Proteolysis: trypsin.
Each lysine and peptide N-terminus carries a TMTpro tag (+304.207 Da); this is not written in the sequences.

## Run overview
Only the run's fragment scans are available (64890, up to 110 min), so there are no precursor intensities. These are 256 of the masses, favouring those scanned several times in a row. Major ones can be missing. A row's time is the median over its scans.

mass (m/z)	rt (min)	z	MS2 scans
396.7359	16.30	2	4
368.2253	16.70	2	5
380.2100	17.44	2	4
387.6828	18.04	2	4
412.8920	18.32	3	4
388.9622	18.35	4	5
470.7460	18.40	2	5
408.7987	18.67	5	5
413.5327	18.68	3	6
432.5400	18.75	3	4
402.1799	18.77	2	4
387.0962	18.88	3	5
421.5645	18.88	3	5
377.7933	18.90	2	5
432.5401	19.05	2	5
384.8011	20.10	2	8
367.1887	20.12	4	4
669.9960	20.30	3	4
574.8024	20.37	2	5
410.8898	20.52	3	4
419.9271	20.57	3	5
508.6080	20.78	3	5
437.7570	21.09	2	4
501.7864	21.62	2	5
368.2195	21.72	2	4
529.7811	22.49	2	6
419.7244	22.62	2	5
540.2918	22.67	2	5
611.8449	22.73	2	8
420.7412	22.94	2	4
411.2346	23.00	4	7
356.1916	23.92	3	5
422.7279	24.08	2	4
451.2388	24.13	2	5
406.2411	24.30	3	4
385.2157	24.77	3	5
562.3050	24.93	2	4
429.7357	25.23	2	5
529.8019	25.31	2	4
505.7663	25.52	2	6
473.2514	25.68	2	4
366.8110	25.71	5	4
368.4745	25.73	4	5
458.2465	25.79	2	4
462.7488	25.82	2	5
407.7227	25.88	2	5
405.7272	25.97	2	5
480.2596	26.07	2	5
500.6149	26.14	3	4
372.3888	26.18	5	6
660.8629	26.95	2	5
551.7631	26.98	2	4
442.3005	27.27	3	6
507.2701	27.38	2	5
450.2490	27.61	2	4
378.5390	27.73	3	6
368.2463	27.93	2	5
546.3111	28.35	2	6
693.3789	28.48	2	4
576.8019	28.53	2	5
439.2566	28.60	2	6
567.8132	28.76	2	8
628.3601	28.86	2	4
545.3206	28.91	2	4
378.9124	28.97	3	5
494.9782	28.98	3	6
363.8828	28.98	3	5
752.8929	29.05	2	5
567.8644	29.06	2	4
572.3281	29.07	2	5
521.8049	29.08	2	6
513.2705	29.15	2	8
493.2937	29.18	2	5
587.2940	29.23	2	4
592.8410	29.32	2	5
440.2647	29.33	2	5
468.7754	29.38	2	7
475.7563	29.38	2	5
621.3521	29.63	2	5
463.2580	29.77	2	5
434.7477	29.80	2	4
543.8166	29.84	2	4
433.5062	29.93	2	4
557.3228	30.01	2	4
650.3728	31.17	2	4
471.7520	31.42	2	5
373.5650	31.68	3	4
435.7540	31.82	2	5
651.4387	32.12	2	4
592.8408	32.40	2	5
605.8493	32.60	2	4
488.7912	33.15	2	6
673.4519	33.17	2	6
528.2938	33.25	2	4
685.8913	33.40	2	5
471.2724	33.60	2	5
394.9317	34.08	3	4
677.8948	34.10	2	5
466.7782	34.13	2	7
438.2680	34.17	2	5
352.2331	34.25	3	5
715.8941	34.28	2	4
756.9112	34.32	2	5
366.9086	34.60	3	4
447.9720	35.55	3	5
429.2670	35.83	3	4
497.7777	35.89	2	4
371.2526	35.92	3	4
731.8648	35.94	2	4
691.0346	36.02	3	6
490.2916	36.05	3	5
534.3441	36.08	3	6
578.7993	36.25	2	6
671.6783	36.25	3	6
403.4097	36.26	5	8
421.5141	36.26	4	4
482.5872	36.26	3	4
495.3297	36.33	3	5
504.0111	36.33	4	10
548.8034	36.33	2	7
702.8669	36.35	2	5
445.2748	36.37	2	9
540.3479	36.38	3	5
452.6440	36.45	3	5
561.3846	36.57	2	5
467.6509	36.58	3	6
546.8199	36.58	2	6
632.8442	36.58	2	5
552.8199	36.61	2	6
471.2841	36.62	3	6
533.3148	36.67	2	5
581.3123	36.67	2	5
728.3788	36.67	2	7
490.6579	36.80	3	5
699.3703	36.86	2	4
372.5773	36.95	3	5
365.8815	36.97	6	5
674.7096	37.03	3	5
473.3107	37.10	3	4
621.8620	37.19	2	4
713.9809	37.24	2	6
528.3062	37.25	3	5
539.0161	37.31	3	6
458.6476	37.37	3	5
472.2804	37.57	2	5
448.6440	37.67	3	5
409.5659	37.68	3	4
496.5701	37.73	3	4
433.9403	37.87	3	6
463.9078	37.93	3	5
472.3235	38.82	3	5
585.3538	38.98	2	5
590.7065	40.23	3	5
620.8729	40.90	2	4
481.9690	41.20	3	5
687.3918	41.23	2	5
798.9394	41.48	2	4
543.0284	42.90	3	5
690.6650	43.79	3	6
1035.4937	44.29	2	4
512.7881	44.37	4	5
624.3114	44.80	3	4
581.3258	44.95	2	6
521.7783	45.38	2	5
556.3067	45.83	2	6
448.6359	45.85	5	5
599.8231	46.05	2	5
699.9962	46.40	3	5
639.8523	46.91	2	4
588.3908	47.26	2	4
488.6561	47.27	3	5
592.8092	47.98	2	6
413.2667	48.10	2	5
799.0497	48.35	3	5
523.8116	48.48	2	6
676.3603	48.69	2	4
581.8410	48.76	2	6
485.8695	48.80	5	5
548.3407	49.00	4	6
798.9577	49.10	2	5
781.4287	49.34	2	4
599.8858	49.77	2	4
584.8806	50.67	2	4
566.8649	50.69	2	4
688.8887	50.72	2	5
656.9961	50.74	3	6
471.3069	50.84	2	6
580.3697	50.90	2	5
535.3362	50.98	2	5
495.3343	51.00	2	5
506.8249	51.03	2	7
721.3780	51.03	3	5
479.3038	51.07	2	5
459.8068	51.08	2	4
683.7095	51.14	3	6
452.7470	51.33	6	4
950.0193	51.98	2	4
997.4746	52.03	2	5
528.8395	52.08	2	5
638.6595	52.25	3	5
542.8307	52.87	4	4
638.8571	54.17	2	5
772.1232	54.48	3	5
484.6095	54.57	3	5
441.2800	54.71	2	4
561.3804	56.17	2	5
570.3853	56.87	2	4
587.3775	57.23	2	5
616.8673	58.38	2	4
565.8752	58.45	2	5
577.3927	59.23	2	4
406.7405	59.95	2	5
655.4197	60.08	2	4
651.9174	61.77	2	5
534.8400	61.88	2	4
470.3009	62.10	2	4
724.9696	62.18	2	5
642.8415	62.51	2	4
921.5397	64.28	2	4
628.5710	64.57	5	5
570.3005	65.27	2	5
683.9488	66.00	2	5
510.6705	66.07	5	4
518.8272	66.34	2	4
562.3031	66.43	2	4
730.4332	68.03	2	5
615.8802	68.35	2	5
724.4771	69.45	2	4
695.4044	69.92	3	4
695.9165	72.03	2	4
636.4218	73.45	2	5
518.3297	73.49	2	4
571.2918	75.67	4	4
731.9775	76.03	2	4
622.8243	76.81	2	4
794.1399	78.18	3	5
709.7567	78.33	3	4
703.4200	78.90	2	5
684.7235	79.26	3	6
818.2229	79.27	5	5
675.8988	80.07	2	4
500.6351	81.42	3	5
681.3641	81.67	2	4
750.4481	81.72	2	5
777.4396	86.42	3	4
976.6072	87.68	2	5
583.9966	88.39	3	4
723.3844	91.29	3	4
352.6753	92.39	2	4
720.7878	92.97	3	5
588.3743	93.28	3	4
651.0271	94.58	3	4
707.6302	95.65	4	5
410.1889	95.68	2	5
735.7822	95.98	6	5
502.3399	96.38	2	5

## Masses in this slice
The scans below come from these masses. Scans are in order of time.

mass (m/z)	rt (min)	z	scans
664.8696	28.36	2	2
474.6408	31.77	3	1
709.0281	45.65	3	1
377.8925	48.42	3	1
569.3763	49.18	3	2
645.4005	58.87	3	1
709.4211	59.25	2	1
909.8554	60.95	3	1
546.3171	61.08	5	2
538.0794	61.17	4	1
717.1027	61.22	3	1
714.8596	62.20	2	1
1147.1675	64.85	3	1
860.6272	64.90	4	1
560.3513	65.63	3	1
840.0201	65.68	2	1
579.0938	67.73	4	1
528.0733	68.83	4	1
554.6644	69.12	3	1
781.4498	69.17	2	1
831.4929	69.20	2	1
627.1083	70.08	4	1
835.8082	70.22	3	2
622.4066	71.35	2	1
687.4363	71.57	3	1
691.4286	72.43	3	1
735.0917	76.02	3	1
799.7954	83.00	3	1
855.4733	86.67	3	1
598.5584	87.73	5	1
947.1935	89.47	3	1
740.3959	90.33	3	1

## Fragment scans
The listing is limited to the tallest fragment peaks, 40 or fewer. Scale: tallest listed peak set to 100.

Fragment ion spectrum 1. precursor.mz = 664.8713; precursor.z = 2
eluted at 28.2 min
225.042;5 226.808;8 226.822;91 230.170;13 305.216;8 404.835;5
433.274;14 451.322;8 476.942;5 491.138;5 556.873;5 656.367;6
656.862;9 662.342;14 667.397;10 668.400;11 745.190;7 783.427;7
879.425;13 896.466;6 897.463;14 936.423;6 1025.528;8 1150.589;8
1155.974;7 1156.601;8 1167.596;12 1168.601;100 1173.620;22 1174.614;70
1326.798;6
Peak labels: -
Sequence: unassigned

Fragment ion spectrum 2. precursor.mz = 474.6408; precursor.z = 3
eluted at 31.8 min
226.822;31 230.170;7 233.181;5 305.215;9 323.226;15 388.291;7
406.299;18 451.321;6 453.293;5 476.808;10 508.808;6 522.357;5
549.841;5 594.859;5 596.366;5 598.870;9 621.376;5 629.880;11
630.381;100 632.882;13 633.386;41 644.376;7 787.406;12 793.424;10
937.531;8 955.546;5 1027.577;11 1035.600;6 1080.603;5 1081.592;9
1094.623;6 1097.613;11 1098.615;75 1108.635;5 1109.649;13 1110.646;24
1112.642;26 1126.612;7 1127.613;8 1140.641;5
Peak labels: -
Sequence: none found

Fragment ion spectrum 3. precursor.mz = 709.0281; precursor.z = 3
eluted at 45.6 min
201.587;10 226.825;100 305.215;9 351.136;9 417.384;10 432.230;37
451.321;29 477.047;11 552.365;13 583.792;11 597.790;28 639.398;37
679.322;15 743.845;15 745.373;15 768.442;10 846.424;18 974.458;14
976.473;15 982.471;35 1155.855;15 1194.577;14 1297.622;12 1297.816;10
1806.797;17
Peak labels:
mz,ion
451.321,y1 +K
552.365,y2 +T
639.398,y3 +S
768.442,y4 +E
432.230,b5^2
1194.577,b8 +MAE
597.790,b8^2
679.322,b9^2 +Y
743.845,b10^2 +E
846.424,b5-17
305.215,whole tag
Sequence: ATRDDMAEYESTK
Match confidence: very high
Not ruled out: none in contention

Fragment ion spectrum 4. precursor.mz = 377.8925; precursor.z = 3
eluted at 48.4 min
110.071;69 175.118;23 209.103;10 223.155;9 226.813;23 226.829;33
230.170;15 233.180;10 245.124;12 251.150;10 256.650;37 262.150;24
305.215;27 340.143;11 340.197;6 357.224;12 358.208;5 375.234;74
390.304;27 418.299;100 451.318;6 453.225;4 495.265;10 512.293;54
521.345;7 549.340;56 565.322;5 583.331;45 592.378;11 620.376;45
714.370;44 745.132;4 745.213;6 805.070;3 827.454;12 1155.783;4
Peak labels:
mz,ion
175.118,y1 +R
262.150,y2 +S
375.234,y3 +L
512.293,y4 +H
256.650,y4^2
583.331,y5 +A
714.370,y6 +M
418.299,b1 +I
549.340,b2 +M
620.376,b3 +A
245.124,y2-17
357.224,y3-18
358.208,y3-17
495.265,y4-17
565.322,y5-18
390.304,a1
521.345,a2
592.378,a3
209.103,int(AH)
223.155,int(HL-28)
251.150,int(HL)
340.143,int(MAH)
453.225,int(MAHL)
110.071,H immonium
305.215,whole tag
Sequence: IMAHLSR
Match confidence: very high
Not ruled out: none in contention

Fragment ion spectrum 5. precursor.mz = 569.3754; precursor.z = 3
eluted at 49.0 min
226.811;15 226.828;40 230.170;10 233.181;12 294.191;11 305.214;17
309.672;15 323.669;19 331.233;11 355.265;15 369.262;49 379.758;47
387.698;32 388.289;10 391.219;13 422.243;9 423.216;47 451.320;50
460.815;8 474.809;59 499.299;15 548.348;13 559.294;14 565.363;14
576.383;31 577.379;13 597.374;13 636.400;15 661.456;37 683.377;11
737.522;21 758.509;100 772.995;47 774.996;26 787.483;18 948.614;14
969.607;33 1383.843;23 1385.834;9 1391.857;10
Peak labels:
mz,ion
451.320,y1 +K
661.456,y3 +PI
331.233,y3^2
758.509,y4 +P
379.758,y4^2
969.607,y6 +PN
737.522,b1 +K
369.262,b1^2
948.614,b3 +PN
474.809,b3^2
422.243,int(NPPI)
305.214,whole tag
Sequence: KPNPPIK
Match confidence: high
Not ruled out: none in contention

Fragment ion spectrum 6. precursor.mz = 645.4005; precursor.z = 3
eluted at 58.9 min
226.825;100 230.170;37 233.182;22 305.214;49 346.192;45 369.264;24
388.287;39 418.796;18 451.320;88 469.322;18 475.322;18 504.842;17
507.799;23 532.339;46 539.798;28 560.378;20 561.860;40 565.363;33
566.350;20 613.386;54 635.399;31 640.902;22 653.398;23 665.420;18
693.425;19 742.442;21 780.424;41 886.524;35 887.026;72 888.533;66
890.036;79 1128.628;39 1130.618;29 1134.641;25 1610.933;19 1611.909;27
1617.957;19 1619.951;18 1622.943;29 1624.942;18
Peak labels:
mz,ion
451.320,y1 +K
566.350,y2 +D
665.420,y3 +V
369.264,b1^2 +K
418.796,b2^2 +V
469.322,b3^2 +T
504.842,b4^2 +A
561.860,b5^2 +N
635.399,b6^2 +F
742.442,b8^2 +VD
305.214,whole tag
Sequence: KVTANFVDK
Match confidence: very high
Not ruled out: none in contention

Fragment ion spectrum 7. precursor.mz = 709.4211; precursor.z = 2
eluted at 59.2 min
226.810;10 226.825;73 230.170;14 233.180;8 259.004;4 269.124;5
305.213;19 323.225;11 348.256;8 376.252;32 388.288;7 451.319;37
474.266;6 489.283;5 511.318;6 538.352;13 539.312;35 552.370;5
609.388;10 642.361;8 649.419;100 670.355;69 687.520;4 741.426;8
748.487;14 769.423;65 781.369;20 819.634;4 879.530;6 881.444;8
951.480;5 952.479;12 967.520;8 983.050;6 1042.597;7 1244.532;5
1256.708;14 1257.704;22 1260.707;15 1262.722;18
Peak labels:
mz,ion
451.319,y1 +K
552.370,y2 +T
649.419,y3 +P
748.487,y4 +V
879.530,y5 +M
1042.597,y6 +Y
376.252,b1 +A
539.312,b2 +Y
670.355,b3 +M
769.423,b4 +V
967.520,b6 +PT
348.256,a1
511.318,a2
642.361,a3
741.426,a4
305.213,whole tag
Sequence: AYMVPTK
Match confidence: very high
Not ruled out: none in contention

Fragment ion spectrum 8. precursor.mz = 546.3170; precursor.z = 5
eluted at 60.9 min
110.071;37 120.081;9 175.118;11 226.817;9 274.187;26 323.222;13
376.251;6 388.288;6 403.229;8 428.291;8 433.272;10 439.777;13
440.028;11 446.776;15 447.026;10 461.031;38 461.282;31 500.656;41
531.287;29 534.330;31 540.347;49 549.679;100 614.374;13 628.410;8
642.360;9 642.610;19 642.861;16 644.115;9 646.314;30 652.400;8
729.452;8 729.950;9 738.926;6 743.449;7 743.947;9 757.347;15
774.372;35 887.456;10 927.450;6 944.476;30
Peak labels:
mz,ion
175.118,y1 +R
274.187,y2 +V
403.229,y3 +E
531.287,y4 +Q
646.314,y5 +D
774.372,y6 +Q
887.456,y7 +L
944.476,y8 +G
376.251,b1 +A
323.222,b3^2 +LR
428.291,b5^2 +PL
534.330,b7^2 +PD
500.656,b8^3 +K
549.679,b9^3 +F
614.374,b11^3 +HG
757.347,y6-17
927.450,y8-17
628.410,b3-17
110.071,H immonium
120.081,F immonium
Sequence: ALRPLPDKFHGLQDQEVR
Match confidence: very high
Not ruled out: none in contention

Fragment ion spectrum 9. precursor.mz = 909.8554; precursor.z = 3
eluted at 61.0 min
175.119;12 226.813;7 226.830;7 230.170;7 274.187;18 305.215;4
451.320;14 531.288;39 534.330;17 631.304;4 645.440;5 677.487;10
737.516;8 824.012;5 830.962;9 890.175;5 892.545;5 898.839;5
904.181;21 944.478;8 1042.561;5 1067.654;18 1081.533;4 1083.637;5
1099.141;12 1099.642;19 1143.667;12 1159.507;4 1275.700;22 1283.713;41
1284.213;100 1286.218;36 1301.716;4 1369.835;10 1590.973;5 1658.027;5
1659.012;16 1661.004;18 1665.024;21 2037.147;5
Same neutral mass as scan 8, in a different charge state and at about the same time. The peaks in common include scan 8's b7^2, y1, y2, y4 and y8.
Peak labels:
mz,ion
175.119,y1 +R
274.187,y2 +V
531.288,y4 +QE
944.478,y8
1081.533,y9 +H
830.962,y11^2 +KF
645.440,b3 +ALR
1067.654,b7
534.330,b7^2
824.012,b9^2 +KF
892.545,b10^2 +H
1099.141,b14^2
904.181,prec-17^3
305.215,whole tag
1099.642,b14^2 iso1
Sequence: ALRPLPDKFHGLQDQEVR
Match confidence: high
Not ruled out: none in contention

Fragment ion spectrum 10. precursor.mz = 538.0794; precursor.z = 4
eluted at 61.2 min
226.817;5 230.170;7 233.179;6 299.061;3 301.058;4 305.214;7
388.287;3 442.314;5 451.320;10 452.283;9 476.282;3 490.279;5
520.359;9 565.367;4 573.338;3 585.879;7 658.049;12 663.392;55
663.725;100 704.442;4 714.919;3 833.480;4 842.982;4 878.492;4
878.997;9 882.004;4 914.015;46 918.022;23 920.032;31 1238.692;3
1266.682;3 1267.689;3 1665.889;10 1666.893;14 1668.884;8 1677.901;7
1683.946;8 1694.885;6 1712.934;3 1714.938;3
Peak labels:
mz,ion
451.320,y1 +K
442.314,y2^2 +K
520.359,y4^2 +GV
585.879,y5^2 +M
714.919,y7^2 +EE
452.283,b1 +F
565.367,b2 +L
490.279,b5^2 +REE
1266.682,b8 +MGV
704.442,b3-17
833.480,b4-17
1238.692,a8
305.214,whole tag
1267.689,b8 iso1
Sequence: FLREEMGVKK
Match confidence: high
Not ruled out: none in contention

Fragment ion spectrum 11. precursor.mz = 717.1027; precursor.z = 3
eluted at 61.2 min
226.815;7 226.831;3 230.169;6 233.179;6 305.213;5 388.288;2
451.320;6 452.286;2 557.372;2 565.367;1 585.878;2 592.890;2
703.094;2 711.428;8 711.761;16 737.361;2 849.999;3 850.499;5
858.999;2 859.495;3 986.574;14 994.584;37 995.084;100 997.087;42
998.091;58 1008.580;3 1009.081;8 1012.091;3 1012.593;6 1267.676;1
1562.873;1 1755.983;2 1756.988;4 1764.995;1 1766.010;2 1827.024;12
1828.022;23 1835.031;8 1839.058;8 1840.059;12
Same neutral mass as scan 10, at another charge and at about the same time. Shared peaks include scan 10's b1, b2, y1 and y5^2.
Peak labels:
mz,ion
451.320,y1 +K
585.878,y5^2
452.286,b1 +F
565.367,b2 +L
850.499,b4 +RE
849.999,b9^2
711.428,prec-17^3
305.213,whole tag
711.761,prec-17^3 iso1
Sequence: FLREEMGVKK
Match confidence: high
Not ruled out: none in contention

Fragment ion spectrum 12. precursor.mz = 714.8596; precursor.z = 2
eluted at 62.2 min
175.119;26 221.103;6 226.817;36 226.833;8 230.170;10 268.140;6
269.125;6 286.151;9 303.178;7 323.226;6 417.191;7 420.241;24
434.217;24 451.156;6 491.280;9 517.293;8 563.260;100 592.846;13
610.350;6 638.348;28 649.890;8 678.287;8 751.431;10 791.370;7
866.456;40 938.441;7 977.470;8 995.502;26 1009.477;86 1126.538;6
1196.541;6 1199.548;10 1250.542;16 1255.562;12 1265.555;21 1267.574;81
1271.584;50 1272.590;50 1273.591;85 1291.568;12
Peak labels:
mz,ion
175.119,y1 +R
303.178,y2 +Q
434.217,y3 +M
563.260,y4 +E
678.287,y5 +D
791.370,y6 +I
938.441,y7 +F
1009.477,y8 +A
420.241,b1 +D
491.280,b2 +A
638.348,b3 +F
751.431,b4 +I
866.456,b5 +D
995.502,b6 +E
1126.538,b7 +M
286.151,y2-17
417.191,y3-17
610.350,a3
Sequence: DAFIDEMQR
Match confidence: very high
Not ruled out: none in contention

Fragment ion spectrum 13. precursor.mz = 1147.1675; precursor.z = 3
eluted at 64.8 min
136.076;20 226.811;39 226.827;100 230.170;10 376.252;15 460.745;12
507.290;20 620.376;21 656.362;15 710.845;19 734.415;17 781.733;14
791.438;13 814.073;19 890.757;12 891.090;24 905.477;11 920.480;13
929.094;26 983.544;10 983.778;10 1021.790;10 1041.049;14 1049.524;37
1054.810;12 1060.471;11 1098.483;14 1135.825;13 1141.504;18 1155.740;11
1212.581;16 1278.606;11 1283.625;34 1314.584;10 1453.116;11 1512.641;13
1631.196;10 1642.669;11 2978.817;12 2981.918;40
Peak labels:
mz,ion
376.252,b1 +A
507.290,b2 +M
620.376,b3 +L
734.415,b4 +N
791.438,b5 +G
920.480,b6 +E
1049.524,b7 +E
1212.581,b8 +Y
1283.625,b9 +A
710.845,b10^2 +H
983.544,b12^2 +LK
1041.049,b13^2 +D
136.076,Y immonium
Sequence: AMLNGEEYAHLKDEDDDDDYDDNE
Match confidence: very high
Not ruled out: none in contention

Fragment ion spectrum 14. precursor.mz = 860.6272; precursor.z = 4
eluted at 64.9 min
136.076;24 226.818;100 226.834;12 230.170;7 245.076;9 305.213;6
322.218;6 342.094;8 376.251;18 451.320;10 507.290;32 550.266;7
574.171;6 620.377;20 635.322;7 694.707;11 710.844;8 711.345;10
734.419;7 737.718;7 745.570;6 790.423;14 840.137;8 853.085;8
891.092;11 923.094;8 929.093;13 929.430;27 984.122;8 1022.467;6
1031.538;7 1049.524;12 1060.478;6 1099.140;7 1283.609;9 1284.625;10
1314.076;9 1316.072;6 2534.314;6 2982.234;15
The same neutral mass as scan 13, in a different charge state and at about the same time. Recurring here: that scan's b1, b2, b3, b4, b7 and b10^2.
Peak labels:
mz,ion
376.251,b1 +A
507.290,b2 +M
620.377,b3 +L
734.419,b4 +N
1049.524,b7 +GEE
710.844,b10^2 +YAH
929.093,b19^3
245.076,y2-17
136.076,Y immonium
305.213,whole tag
711.345,b10^2 iso1
929.430,b19^3 iso1
Sequence: AMLNGEEYAHLKDEDDDDDYDDNE
Match confidence: high
Not ruled out: none in contention

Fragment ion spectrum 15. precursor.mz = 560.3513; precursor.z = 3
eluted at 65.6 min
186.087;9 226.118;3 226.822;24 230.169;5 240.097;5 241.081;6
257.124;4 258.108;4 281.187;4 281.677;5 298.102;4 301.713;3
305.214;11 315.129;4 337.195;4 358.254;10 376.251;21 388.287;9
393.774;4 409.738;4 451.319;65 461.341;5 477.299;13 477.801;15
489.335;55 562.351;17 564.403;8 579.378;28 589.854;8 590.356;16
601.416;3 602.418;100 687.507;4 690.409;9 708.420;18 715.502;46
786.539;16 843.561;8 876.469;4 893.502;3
Peak labels:
mz,ion
451.319,y1 +K
579.378,y2 +Q
708.420,y3 +E
893.502,y5 +GQ
376.251,b1 +A
489.335,b2 +I
602.418,b3 +L
715.502,b4 +L
786.539,b5 +A
843.561,b6 +G
562.351,y2-17
281.677,y2-17^2
690.409,y3-18
409.738,y4-18^2
876.469,y5-17
461.341,a2
687.507,a4
186.087,int(GQ)
240.097,int(QE-18)
257.124,int(AGQ)
258.108,int(QE)
315.129,int(GQE)
305.214,whole tag
Sequence: AILLAGQEQK
Match confidence: very high
Not ruled out: none in contention

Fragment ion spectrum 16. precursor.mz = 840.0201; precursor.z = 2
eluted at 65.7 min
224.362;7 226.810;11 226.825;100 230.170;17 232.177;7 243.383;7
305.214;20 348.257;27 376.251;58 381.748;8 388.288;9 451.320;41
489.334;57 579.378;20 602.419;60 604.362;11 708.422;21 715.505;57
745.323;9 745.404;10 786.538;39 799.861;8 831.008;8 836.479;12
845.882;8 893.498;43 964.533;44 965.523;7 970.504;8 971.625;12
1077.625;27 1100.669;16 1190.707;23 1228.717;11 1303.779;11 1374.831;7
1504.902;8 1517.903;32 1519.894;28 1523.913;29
Same neutral mass as scan 15, in a different charge state and at about the same time. Shared peaks include scan 15's b2, b3, b4, b5, y1, y2, y3 and y5.
Peak labels:
mz,ion
451.320,y1 +K
579.378,y2 +Q
708.422,y3 +E
836.479,y4 +Q
893.498,y5 +G
964.533,y6 +A
1077.625,y7 +L
1190.707,y8 +L
1303.779,y9 +I
376.251,b1 +A
489.334,b2 +I
602.419,b3 +L
715.505,b4 +L
786.538,b5 +A
971.625,b7 +GQ
1100.669,b8 +E
1228.717,b9 +Q
348.257,a1
831.008,prec-18^2
305.214,whole tag
Sequence: AILLAGQEQK
Match confidence: very high
Not ruled out: none in contention

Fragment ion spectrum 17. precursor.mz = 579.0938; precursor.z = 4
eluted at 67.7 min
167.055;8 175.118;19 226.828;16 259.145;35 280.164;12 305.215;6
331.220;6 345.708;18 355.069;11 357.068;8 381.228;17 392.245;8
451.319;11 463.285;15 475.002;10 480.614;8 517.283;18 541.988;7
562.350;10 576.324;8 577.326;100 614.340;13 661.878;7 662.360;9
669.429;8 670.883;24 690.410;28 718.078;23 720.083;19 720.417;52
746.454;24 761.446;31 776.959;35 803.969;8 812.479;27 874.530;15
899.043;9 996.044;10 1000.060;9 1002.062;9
Peak labels:
mz,ion
175.118,y1 +R
331.220,y2 +R
517.283,y4 +GE
259.145,y4^2
614.340,y7^2 +YKD
670.883,y8^2 +L
720.417,y9^2 +V
480.614,y9^3
776.959,y10^2 +L
812.479,y11^2 +A
541.988,y11^3
392.245,b1 +S
463.285,b2 +A
577.326,b3 +N
690.410,b4 +I
761.446,b5 +A
874.530,b6 +L
899.043,b11^2
661.878,y8-18^2
803.969,y11-17^2
305.215,whole tag
Sequence: SANIALVLYKDGERR
Match confidence: very high
Not ruled out: none in contention

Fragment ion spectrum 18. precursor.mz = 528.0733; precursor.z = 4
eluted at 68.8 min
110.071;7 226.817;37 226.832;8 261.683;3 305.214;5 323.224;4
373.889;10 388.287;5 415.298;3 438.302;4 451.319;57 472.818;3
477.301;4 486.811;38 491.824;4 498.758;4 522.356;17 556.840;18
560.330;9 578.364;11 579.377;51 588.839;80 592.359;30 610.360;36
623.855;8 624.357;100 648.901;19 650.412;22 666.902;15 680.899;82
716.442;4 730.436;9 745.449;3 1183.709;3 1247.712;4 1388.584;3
Peak labels:
mz,ion
451.319,y1 +K
522.356,y2 +A
261.683,y2^2
579.377,y3 +G
650.412,y4 +A
486.811,b6^2
560.330,b7^2 +M[Oxidation]
588.839,b8^2 +G
1247.712,b9 +A
624.357,b9^2
680.899,b10^2 +L
730.436,b11^2 +V
1183.709,b9-64
305.214,whole tag
Sequence: RVLALDM[Oxidation]GALVAGAK
Match confidence: very high
Not ruled out: none in contention

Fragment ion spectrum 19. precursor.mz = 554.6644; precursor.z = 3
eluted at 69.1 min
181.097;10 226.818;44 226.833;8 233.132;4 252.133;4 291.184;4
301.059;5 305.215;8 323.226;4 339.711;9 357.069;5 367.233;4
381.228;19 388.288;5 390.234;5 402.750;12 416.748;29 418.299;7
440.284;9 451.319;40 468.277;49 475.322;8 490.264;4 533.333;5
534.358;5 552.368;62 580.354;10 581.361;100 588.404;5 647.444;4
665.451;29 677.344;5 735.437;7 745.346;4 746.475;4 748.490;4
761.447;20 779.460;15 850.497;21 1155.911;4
Peak labels:
mz,ion
451.319,y1 +K
552.368,y2 +T
665.451,y3 +L
468.277,b1 +Y
581.361,b2 +L
779.460,b4 +PT
850.497,b5 +A
534.358,y2-18
647.444,y3-18
748.490,y4-64
761.447,b4-18
440.284,a1
533.333,prec-64^3
305.215,whole tag
Sequence: YLPTAM[Oxidation]LTK
Match confidence: very high
Not ruled out: none in contention

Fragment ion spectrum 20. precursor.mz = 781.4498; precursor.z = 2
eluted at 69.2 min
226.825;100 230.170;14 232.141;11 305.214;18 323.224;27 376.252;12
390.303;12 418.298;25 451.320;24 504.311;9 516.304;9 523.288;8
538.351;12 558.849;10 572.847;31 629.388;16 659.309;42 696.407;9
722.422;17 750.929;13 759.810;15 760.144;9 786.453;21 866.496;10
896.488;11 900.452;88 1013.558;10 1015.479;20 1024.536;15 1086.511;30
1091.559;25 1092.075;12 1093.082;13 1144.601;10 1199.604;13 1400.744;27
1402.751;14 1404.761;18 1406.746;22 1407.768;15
Peak labels:
mz,ion
451.320,y1 +K
538.351,y2 +S
866.496,y5 +AEQ
1013.558,y6 +F
1144.601,y7 +M
418.298,b1 +L
696.407,b3 +MF
896.488,b5 +AE
1024.536,b6 +Q
390.303,a1
305.214,whole tag
Sequence: LMFAEQSK
Match confidence: very high
Not ruled out: none in contention

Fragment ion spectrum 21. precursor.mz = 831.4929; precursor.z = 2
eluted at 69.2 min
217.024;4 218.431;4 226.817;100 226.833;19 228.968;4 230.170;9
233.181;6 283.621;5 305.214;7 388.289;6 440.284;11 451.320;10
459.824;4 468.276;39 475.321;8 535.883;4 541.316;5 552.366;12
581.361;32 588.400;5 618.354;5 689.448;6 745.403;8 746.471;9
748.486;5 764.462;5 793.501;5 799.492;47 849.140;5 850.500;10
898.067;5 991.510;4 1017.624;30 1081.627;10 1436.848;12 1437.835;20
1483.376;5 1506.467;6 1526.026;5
Same neutral mass as scan 19, at another charge and at about the same time. The peaks in common include that scan's b1, b2, b5, y1 and y2.
Peak labels:
mz,ion
451.320,y1 +K
552.366,y2 +T
1081.627,y7
541.316,y7^2
468.276,b1 +Y
581.361,b2 +L
850.500,b5 +PTA
748.486,y4-64
1017.624,y7-64
440.284,a1
799.492,prec-64^2
305.214,whole tag
Sequence: YLPTAM[Oxidation]LTK
Match confidence: very high
Not ruled out: none in contention

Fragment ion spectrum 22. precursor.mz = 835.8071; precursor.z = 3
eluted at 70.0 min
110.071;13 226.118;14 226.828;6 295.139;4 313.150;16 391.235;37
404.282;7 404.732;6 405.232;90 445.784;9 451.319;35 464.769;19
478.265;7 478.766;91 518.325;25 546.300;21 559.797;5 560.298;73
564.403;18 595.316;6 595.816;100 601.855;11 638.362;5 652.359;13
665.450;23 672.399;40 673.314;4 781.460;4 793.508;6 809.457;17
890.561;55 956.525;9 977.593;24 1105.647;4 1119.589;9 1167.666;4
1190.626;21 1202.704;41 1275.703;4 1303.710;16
Peak labels:
mz,ion
451.319,y1 +K
564.403,y2 +L
665.450,y3 +T
793.508,y4 +Q
890.561,y5 +P
445.784,y5^2
977.593,y6 +S
1105.647,y7 +Q
1202.704,y8 +P
601.855,y8^2
404.282,b1 +V
518.325,b2 +N
672.399,b4 +PG
809.457,b5 +H
405.232,b5^2
956.525,b6 +F
478.766,b6^2
1119.589,b7 +Y
560.298,b7^2
1190.626,b8 +A
595.816,b8^2
1303.710,b9 +L
652.359,b9^2
781.460,a5
226.118,int(PQ)
295.139,int(PQS-18)
313.150,int(PQS)
110.071,H immonium
Sequence: VNPGHFYALPQSPQTLK
Match confidence: very high
Not ruled out: none in contention

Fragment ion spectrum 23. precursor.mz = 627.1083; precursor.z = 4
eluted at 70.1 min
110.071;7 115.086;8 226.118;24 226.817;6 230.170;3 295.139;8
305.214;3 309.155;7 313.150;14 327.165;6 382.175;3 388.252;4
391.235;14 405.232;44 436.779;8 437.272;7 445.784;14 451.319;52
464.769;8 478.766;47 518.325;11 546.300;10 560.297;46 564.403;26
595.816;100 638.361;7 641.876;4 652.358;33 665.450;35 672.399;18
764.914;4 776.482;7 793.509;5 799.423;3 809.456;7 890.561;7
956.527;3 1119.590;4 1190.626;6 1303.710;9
Same neutral mass as scan 22, in a different charge state and at about the same time. The peaks in common include that scan's b9, b9^2, y1, y2, y3, y4, y5 and y5^2.
Peak labels:
mz,ion
451.319,y1 +K
564.403,y2 +L
665.450,y3 +T
793.509,y4 +Q
890.561,y5 +P
445.784,y5^2
518.325,b2 +VN
672.399,b4 +PG
809.456,b5 +H
405.232,b5^2
956.527,b6 +F
478.766,b6^2
1119.590,b7 +Y
560.297,b7^2
1190.626,b8 +A
595.816,b8^2
1303.710,b9 +L
652.358,b9^2
764.914,b11^2 +PQ
776.482,y4-17
388.252,y4-18^2
436.779,y5-18^2
437.272,y5-17^2
799.423,b12-18^2
226.118,int(PQ)
295.139,int(PQS-18)
309.155,int(PQT-18)
313.150,int(PQS)
327.165,int(PQT)
382.175,int(FYA)
110.071,H immonium
305.214,whole tag
Sequence: VNPGHFYALPQSPQTLK
Match confidence: very high
Not ruled out: none in contention

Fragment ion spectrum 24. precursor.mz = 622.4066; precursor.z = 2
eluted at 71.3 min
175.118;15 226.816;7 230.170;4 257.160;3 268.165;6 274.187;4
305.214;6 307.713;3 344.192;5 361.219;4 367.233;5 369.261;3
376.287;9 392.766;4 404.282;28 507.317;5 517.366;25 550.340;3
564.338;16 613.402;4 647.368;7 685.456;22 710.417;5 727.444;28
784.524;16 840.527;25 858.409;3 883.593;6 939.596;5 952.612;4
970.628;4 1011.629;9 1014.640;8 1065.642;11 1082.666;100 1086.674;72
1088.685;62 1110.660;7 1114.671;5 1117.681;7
Peak labels:
mz,ion
175.118,y1 +R
274.187,y2 +V
361.219,y3 +S
727.444,y7
840.527,y8 +L
404.282,b1 +V
517.366,b2 +L
685.456,b4 +PA
784.524,b5 +V
883.593,b6 +V
970.628,b7 +S
257.160,y2-17
344.192,y3-17
710.417,y7-17
952.612,b7-18
376.287,a1
613.402,prec-18^2
268.165,int(PAV)
367.233,int(PAVV)
305.214,whole tag
Sequence: VLPAVVSVR
Match confidence: very high
Not ruled out: none in contention

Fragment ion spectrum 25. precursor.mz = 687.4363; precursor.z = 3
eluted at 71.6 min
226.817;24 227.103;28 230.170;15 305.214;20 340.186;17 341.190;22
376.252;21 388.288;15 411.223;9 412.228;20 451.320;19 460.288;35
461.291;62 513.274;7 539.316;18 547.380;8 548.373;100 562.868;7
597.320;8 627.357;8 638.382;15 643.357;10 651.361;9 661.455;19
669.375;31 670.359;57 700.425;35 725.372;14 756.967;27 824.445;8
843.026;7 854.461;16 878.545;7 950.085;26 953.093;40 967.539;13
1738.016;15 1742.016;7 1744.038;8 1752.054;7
Peak labels:
mz,ion
451.320,y1 +K
548.373,y2 +P
661.455,y3 +L
547.380,y4^2 +K
843.026,y9^2
376.252,b1 +A
539.316,b2 +Y
638.382,b3 +V
854.461,b5 +SE
967.539,b6 +L
700.425,b7^2 +K
756.967,b8^2 +L
305.214,whole tag
Sequence: AYVSELKLPK
Match confidence: very high
Not ruled out: none in contention

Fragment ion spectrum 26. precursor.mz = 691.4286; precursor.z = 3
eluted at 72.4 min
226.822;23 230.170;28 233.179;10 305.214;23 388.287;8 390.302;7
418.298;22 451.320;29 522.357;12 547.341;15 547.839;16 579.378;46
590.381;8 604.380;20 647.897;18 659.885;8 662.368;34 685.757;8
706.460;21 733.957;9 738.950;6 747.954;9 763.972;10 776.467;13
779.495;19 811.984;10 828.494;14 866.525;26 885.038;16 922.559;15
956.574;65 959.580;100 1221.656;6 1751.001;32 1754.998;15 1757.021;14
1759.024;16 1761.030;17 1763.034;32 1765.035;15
Peak labels: -
Sequence: unknown

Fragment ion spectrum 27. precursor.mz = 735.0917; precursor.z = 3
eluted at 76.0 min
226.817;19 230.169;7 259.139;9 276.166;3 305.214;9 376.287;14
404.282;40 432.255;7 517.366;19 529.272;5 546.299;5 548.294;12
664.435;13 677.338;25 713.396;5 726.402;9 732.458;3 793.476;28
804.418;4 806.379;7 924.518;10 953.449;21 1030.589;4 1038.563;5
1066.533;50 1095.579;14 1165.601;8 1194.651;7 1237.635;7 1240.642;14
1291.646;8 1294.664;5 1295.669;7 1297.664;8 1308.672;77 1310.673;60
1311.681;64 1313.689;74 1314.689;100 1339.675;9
Peak labels:
mz,ion
804.418,y7
1030.589,y9 +LI
732.458,b4
305.214,whole tag
Sequence: NLTVLDNVLIAGHQHVR
Match confidence: low
Not ruled out: none in contention
Likely interfering peptide: VLFEMNGVTR/2 at m/z 735.41, with y2 276.166, y4 432.255, b2 517.366, y5 546.299, b3 664.435, y6 677.338, b4 793.476, y7 806.379, b5 924.518, y8 953.449, b6 1038.563, y9 1066.533, b7 1095.579, b8 1194.651

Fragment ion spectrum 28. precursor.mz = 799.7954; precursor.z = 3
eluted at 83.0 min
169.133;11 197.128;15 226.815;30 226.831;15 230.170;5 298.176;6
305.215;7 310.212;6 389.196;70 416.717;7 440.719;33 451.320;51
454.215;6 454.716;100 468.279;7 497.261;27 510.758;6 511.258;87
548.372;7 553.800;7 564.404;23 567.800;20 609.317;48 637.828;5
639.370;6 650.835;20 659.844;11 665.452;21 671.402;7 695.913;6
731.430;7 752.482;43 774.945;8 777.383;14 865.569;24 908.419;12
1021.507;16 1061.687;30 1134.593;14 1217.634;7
Peak labels:
mz,ion
451.320,y1 +K
564.404,y2 +L
665.452,y3 +T
752.482,y4 +S
865.569,y5 +I
1061.687,y7 +PV
468.279,b1 +Y
777.383,b4 +HGD
389.196,b4^2
908.419,b5 +M
454.716,b5^2
1021.507,b6 +L
511.258,b6^2
1134.593,b7 +L
567.800,b7^2
1217.634,b8-18
609.317,b8-18^2
659.844,b9-18^2
169.133,int(PV-28)
197.128,int(PV)
298.176,int(TPV)
310.212,int(PVI)
305.215,whole tag
Sequence: YHGDMLLTTPVISTLK
Match confidence: very high
Not ruled out: none in contention

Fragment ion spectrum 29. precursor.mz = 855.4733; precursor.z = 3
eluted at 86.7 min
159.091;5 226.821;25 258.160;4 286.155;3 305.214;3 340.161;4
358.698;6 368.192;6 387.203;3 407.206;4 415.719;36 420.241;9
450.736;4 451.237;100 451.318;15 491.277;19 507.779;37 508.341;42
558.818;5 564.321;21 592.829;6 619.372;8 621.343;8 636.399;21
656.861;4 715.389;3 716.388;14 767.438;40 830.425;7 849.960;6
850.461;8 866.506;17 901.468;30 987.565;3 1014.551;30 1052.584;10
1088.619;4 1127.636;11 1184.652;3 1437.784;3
Peak labels:
mz,ion
451.318,y1 +K
508.341,y2 +G
636.399,y3 +Q
767.438,y4 +M
866.506,y5 +V
1052.584,y6 +W
1437.784,y11
420.241,b1 +D
491.277,b2 +A
716.388,b4 +PQ
830.425,b5 +N
901.468,b6 +A
1014.551,b7 +I
1127.636,b8 +I
1184.652,b9 +G
619.372,y3-17
258.160,int(WV-28)
286.155,int(WV)
340.161,int(PQN)
387.203,int(SLW)
159.091,W immonium
305.214,whole tag
Sequence: DAPQNAIIGGASLWVMQGK
Match confidence: very high
Not ruled out: none in contention

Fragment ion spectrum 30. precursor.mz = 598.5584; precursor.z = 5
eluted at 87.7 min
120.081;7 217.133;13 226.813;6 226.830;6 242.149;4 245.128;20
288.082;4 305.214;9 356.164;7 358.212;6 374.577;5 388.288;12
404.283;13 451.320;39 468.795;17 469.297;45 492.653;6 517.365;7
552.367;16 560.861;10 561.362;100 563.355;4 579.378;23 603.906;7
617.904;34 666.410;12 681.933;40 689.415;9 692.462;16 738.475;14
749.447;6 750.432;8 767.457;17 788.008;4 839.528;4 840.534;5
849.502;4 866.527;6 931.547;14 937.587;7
Peak labels: -
Sequence: unknown

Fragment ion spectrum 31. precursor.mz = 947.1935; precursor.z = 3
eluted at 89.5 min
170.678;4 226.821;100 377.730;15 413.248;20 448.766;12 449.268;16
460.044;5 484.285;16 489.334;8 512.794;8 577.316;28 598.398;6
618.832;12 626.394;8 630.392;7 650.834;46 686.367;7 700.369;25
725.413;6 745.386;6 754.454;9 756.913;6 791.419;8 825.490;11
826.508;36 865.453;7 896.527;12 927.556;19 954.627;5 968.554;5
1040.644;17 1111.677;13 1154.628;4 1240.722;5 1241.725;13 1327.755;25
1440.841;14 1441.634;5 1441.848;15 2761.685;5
Peak labels:
mz,ion
630.392,y6
826.508,y8 +PV
927.556,y9 +T
1040.644,y10 +L
1111.677,y11 +A
1240.722,y12 +E
1327.755,y13 +S
1440.841,y14 +L
489.334,b2 +AL
626.394,b3 +H
754.454,b4 +Q
377.730,b4^2
825.490,b5 +A
413.248,b5^2
896.527,b6 +A
448.766,b6^2
484.285,b7^2 +A
512.794,b8^2 +G
577.316,b9^2 +E
650.834,b10^2 +M[Oxidation]
700.369,b11^2 +V
756.913,b12^2 +L
791.419,b13-18^2
598.398,a3
1441.848,y14 iso1
Sequence: ALHQAAAGEM[Oxidation]VLSEALTPVLAASLR
Match confidence: very high
Not ruled out: none in contention

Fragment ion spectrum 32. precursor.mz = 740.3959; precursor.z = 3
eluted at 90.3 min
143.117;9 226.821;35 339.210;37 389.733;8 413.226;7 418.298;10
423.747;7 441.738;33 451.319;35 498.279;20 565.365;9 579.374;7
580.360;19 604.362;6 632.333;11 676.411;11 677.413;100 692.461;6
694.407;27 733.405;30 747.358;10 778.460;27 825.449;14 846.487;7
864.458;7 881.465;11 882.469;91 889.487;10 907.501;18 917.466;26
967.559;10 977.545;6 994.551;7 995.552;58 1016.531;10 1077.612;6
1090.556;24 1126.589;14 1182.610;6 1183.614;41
Peak labels:
mz,ion
632.333,y6
747.358,y7 +D
917.466,y9 +GI
1016.531,y10 +V
604.362,b3 +VAE
733.405,b4 +E
846.487,b5 +I
1090.556,b7 +ED
Sequence: VAEEIEDIVGIDATDAVR
Match confidence: high
Not ruled out: none in contention

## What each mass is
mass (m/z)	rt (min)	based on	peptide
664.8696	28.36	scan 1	not assigned
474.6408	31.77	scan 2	not assigned
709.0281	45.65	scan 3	ATRDDMAEYESTK
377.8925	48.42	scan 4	IMAHLSR
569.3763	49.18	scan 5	KPNPPIK
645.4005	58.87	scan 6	KVTANFVDK
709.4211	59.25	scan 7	AYMVPTK
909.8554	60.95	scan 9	ALRPLPDKFHGLQDQEVR
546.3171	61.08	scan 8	ALRPLPDKFHGLQDQEVR
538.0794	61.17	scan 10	FLREEMGVKK
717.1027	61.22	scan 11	FLREEMGVKK
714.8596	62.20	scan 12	DAFIDEMQR
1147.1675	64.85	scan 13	AMLNGEEYAHLKDEDDDDDYDDNE
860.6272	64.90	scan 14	AMLNGEEYAHLKDEDDDDDYDDNE
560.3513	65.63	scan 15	AILLAGQEQK
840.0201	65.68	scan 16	AILLAGQEQK
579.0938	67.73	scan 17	SANIALVLYKDGERR
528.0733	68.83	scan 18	RVLALDM[Oxidation]GALVAGAK
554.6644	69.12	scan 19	YLPTAM[Oxidation]LTK
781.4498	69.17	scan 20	LMFAEQSK
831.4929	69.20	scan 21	YLPTAM[Oxidation]LTK
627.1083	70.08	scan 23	VNPGHFYALPQSPQTLK
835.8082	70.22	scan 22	VNPGHFYALPQSPQTLK
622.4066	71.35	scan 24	VLPAVVSVR
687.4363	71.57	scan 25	AYVSELKLPK
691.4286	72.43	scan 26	not assigned
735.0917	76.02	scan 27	NLTVLDNVLIAGHQHVR (uncertain)
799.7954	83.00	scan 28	YHGDMLLTTPVISTLK
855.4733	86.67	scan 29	DAPQNAIIGGASLWVMQGK
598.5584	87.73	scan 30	not assigned
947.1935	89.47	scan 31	ALHQAAAGEM[Oxidation]VLSEALTPVLAASLR
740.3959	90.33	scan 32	VAEEIEDIVGIDATDAVR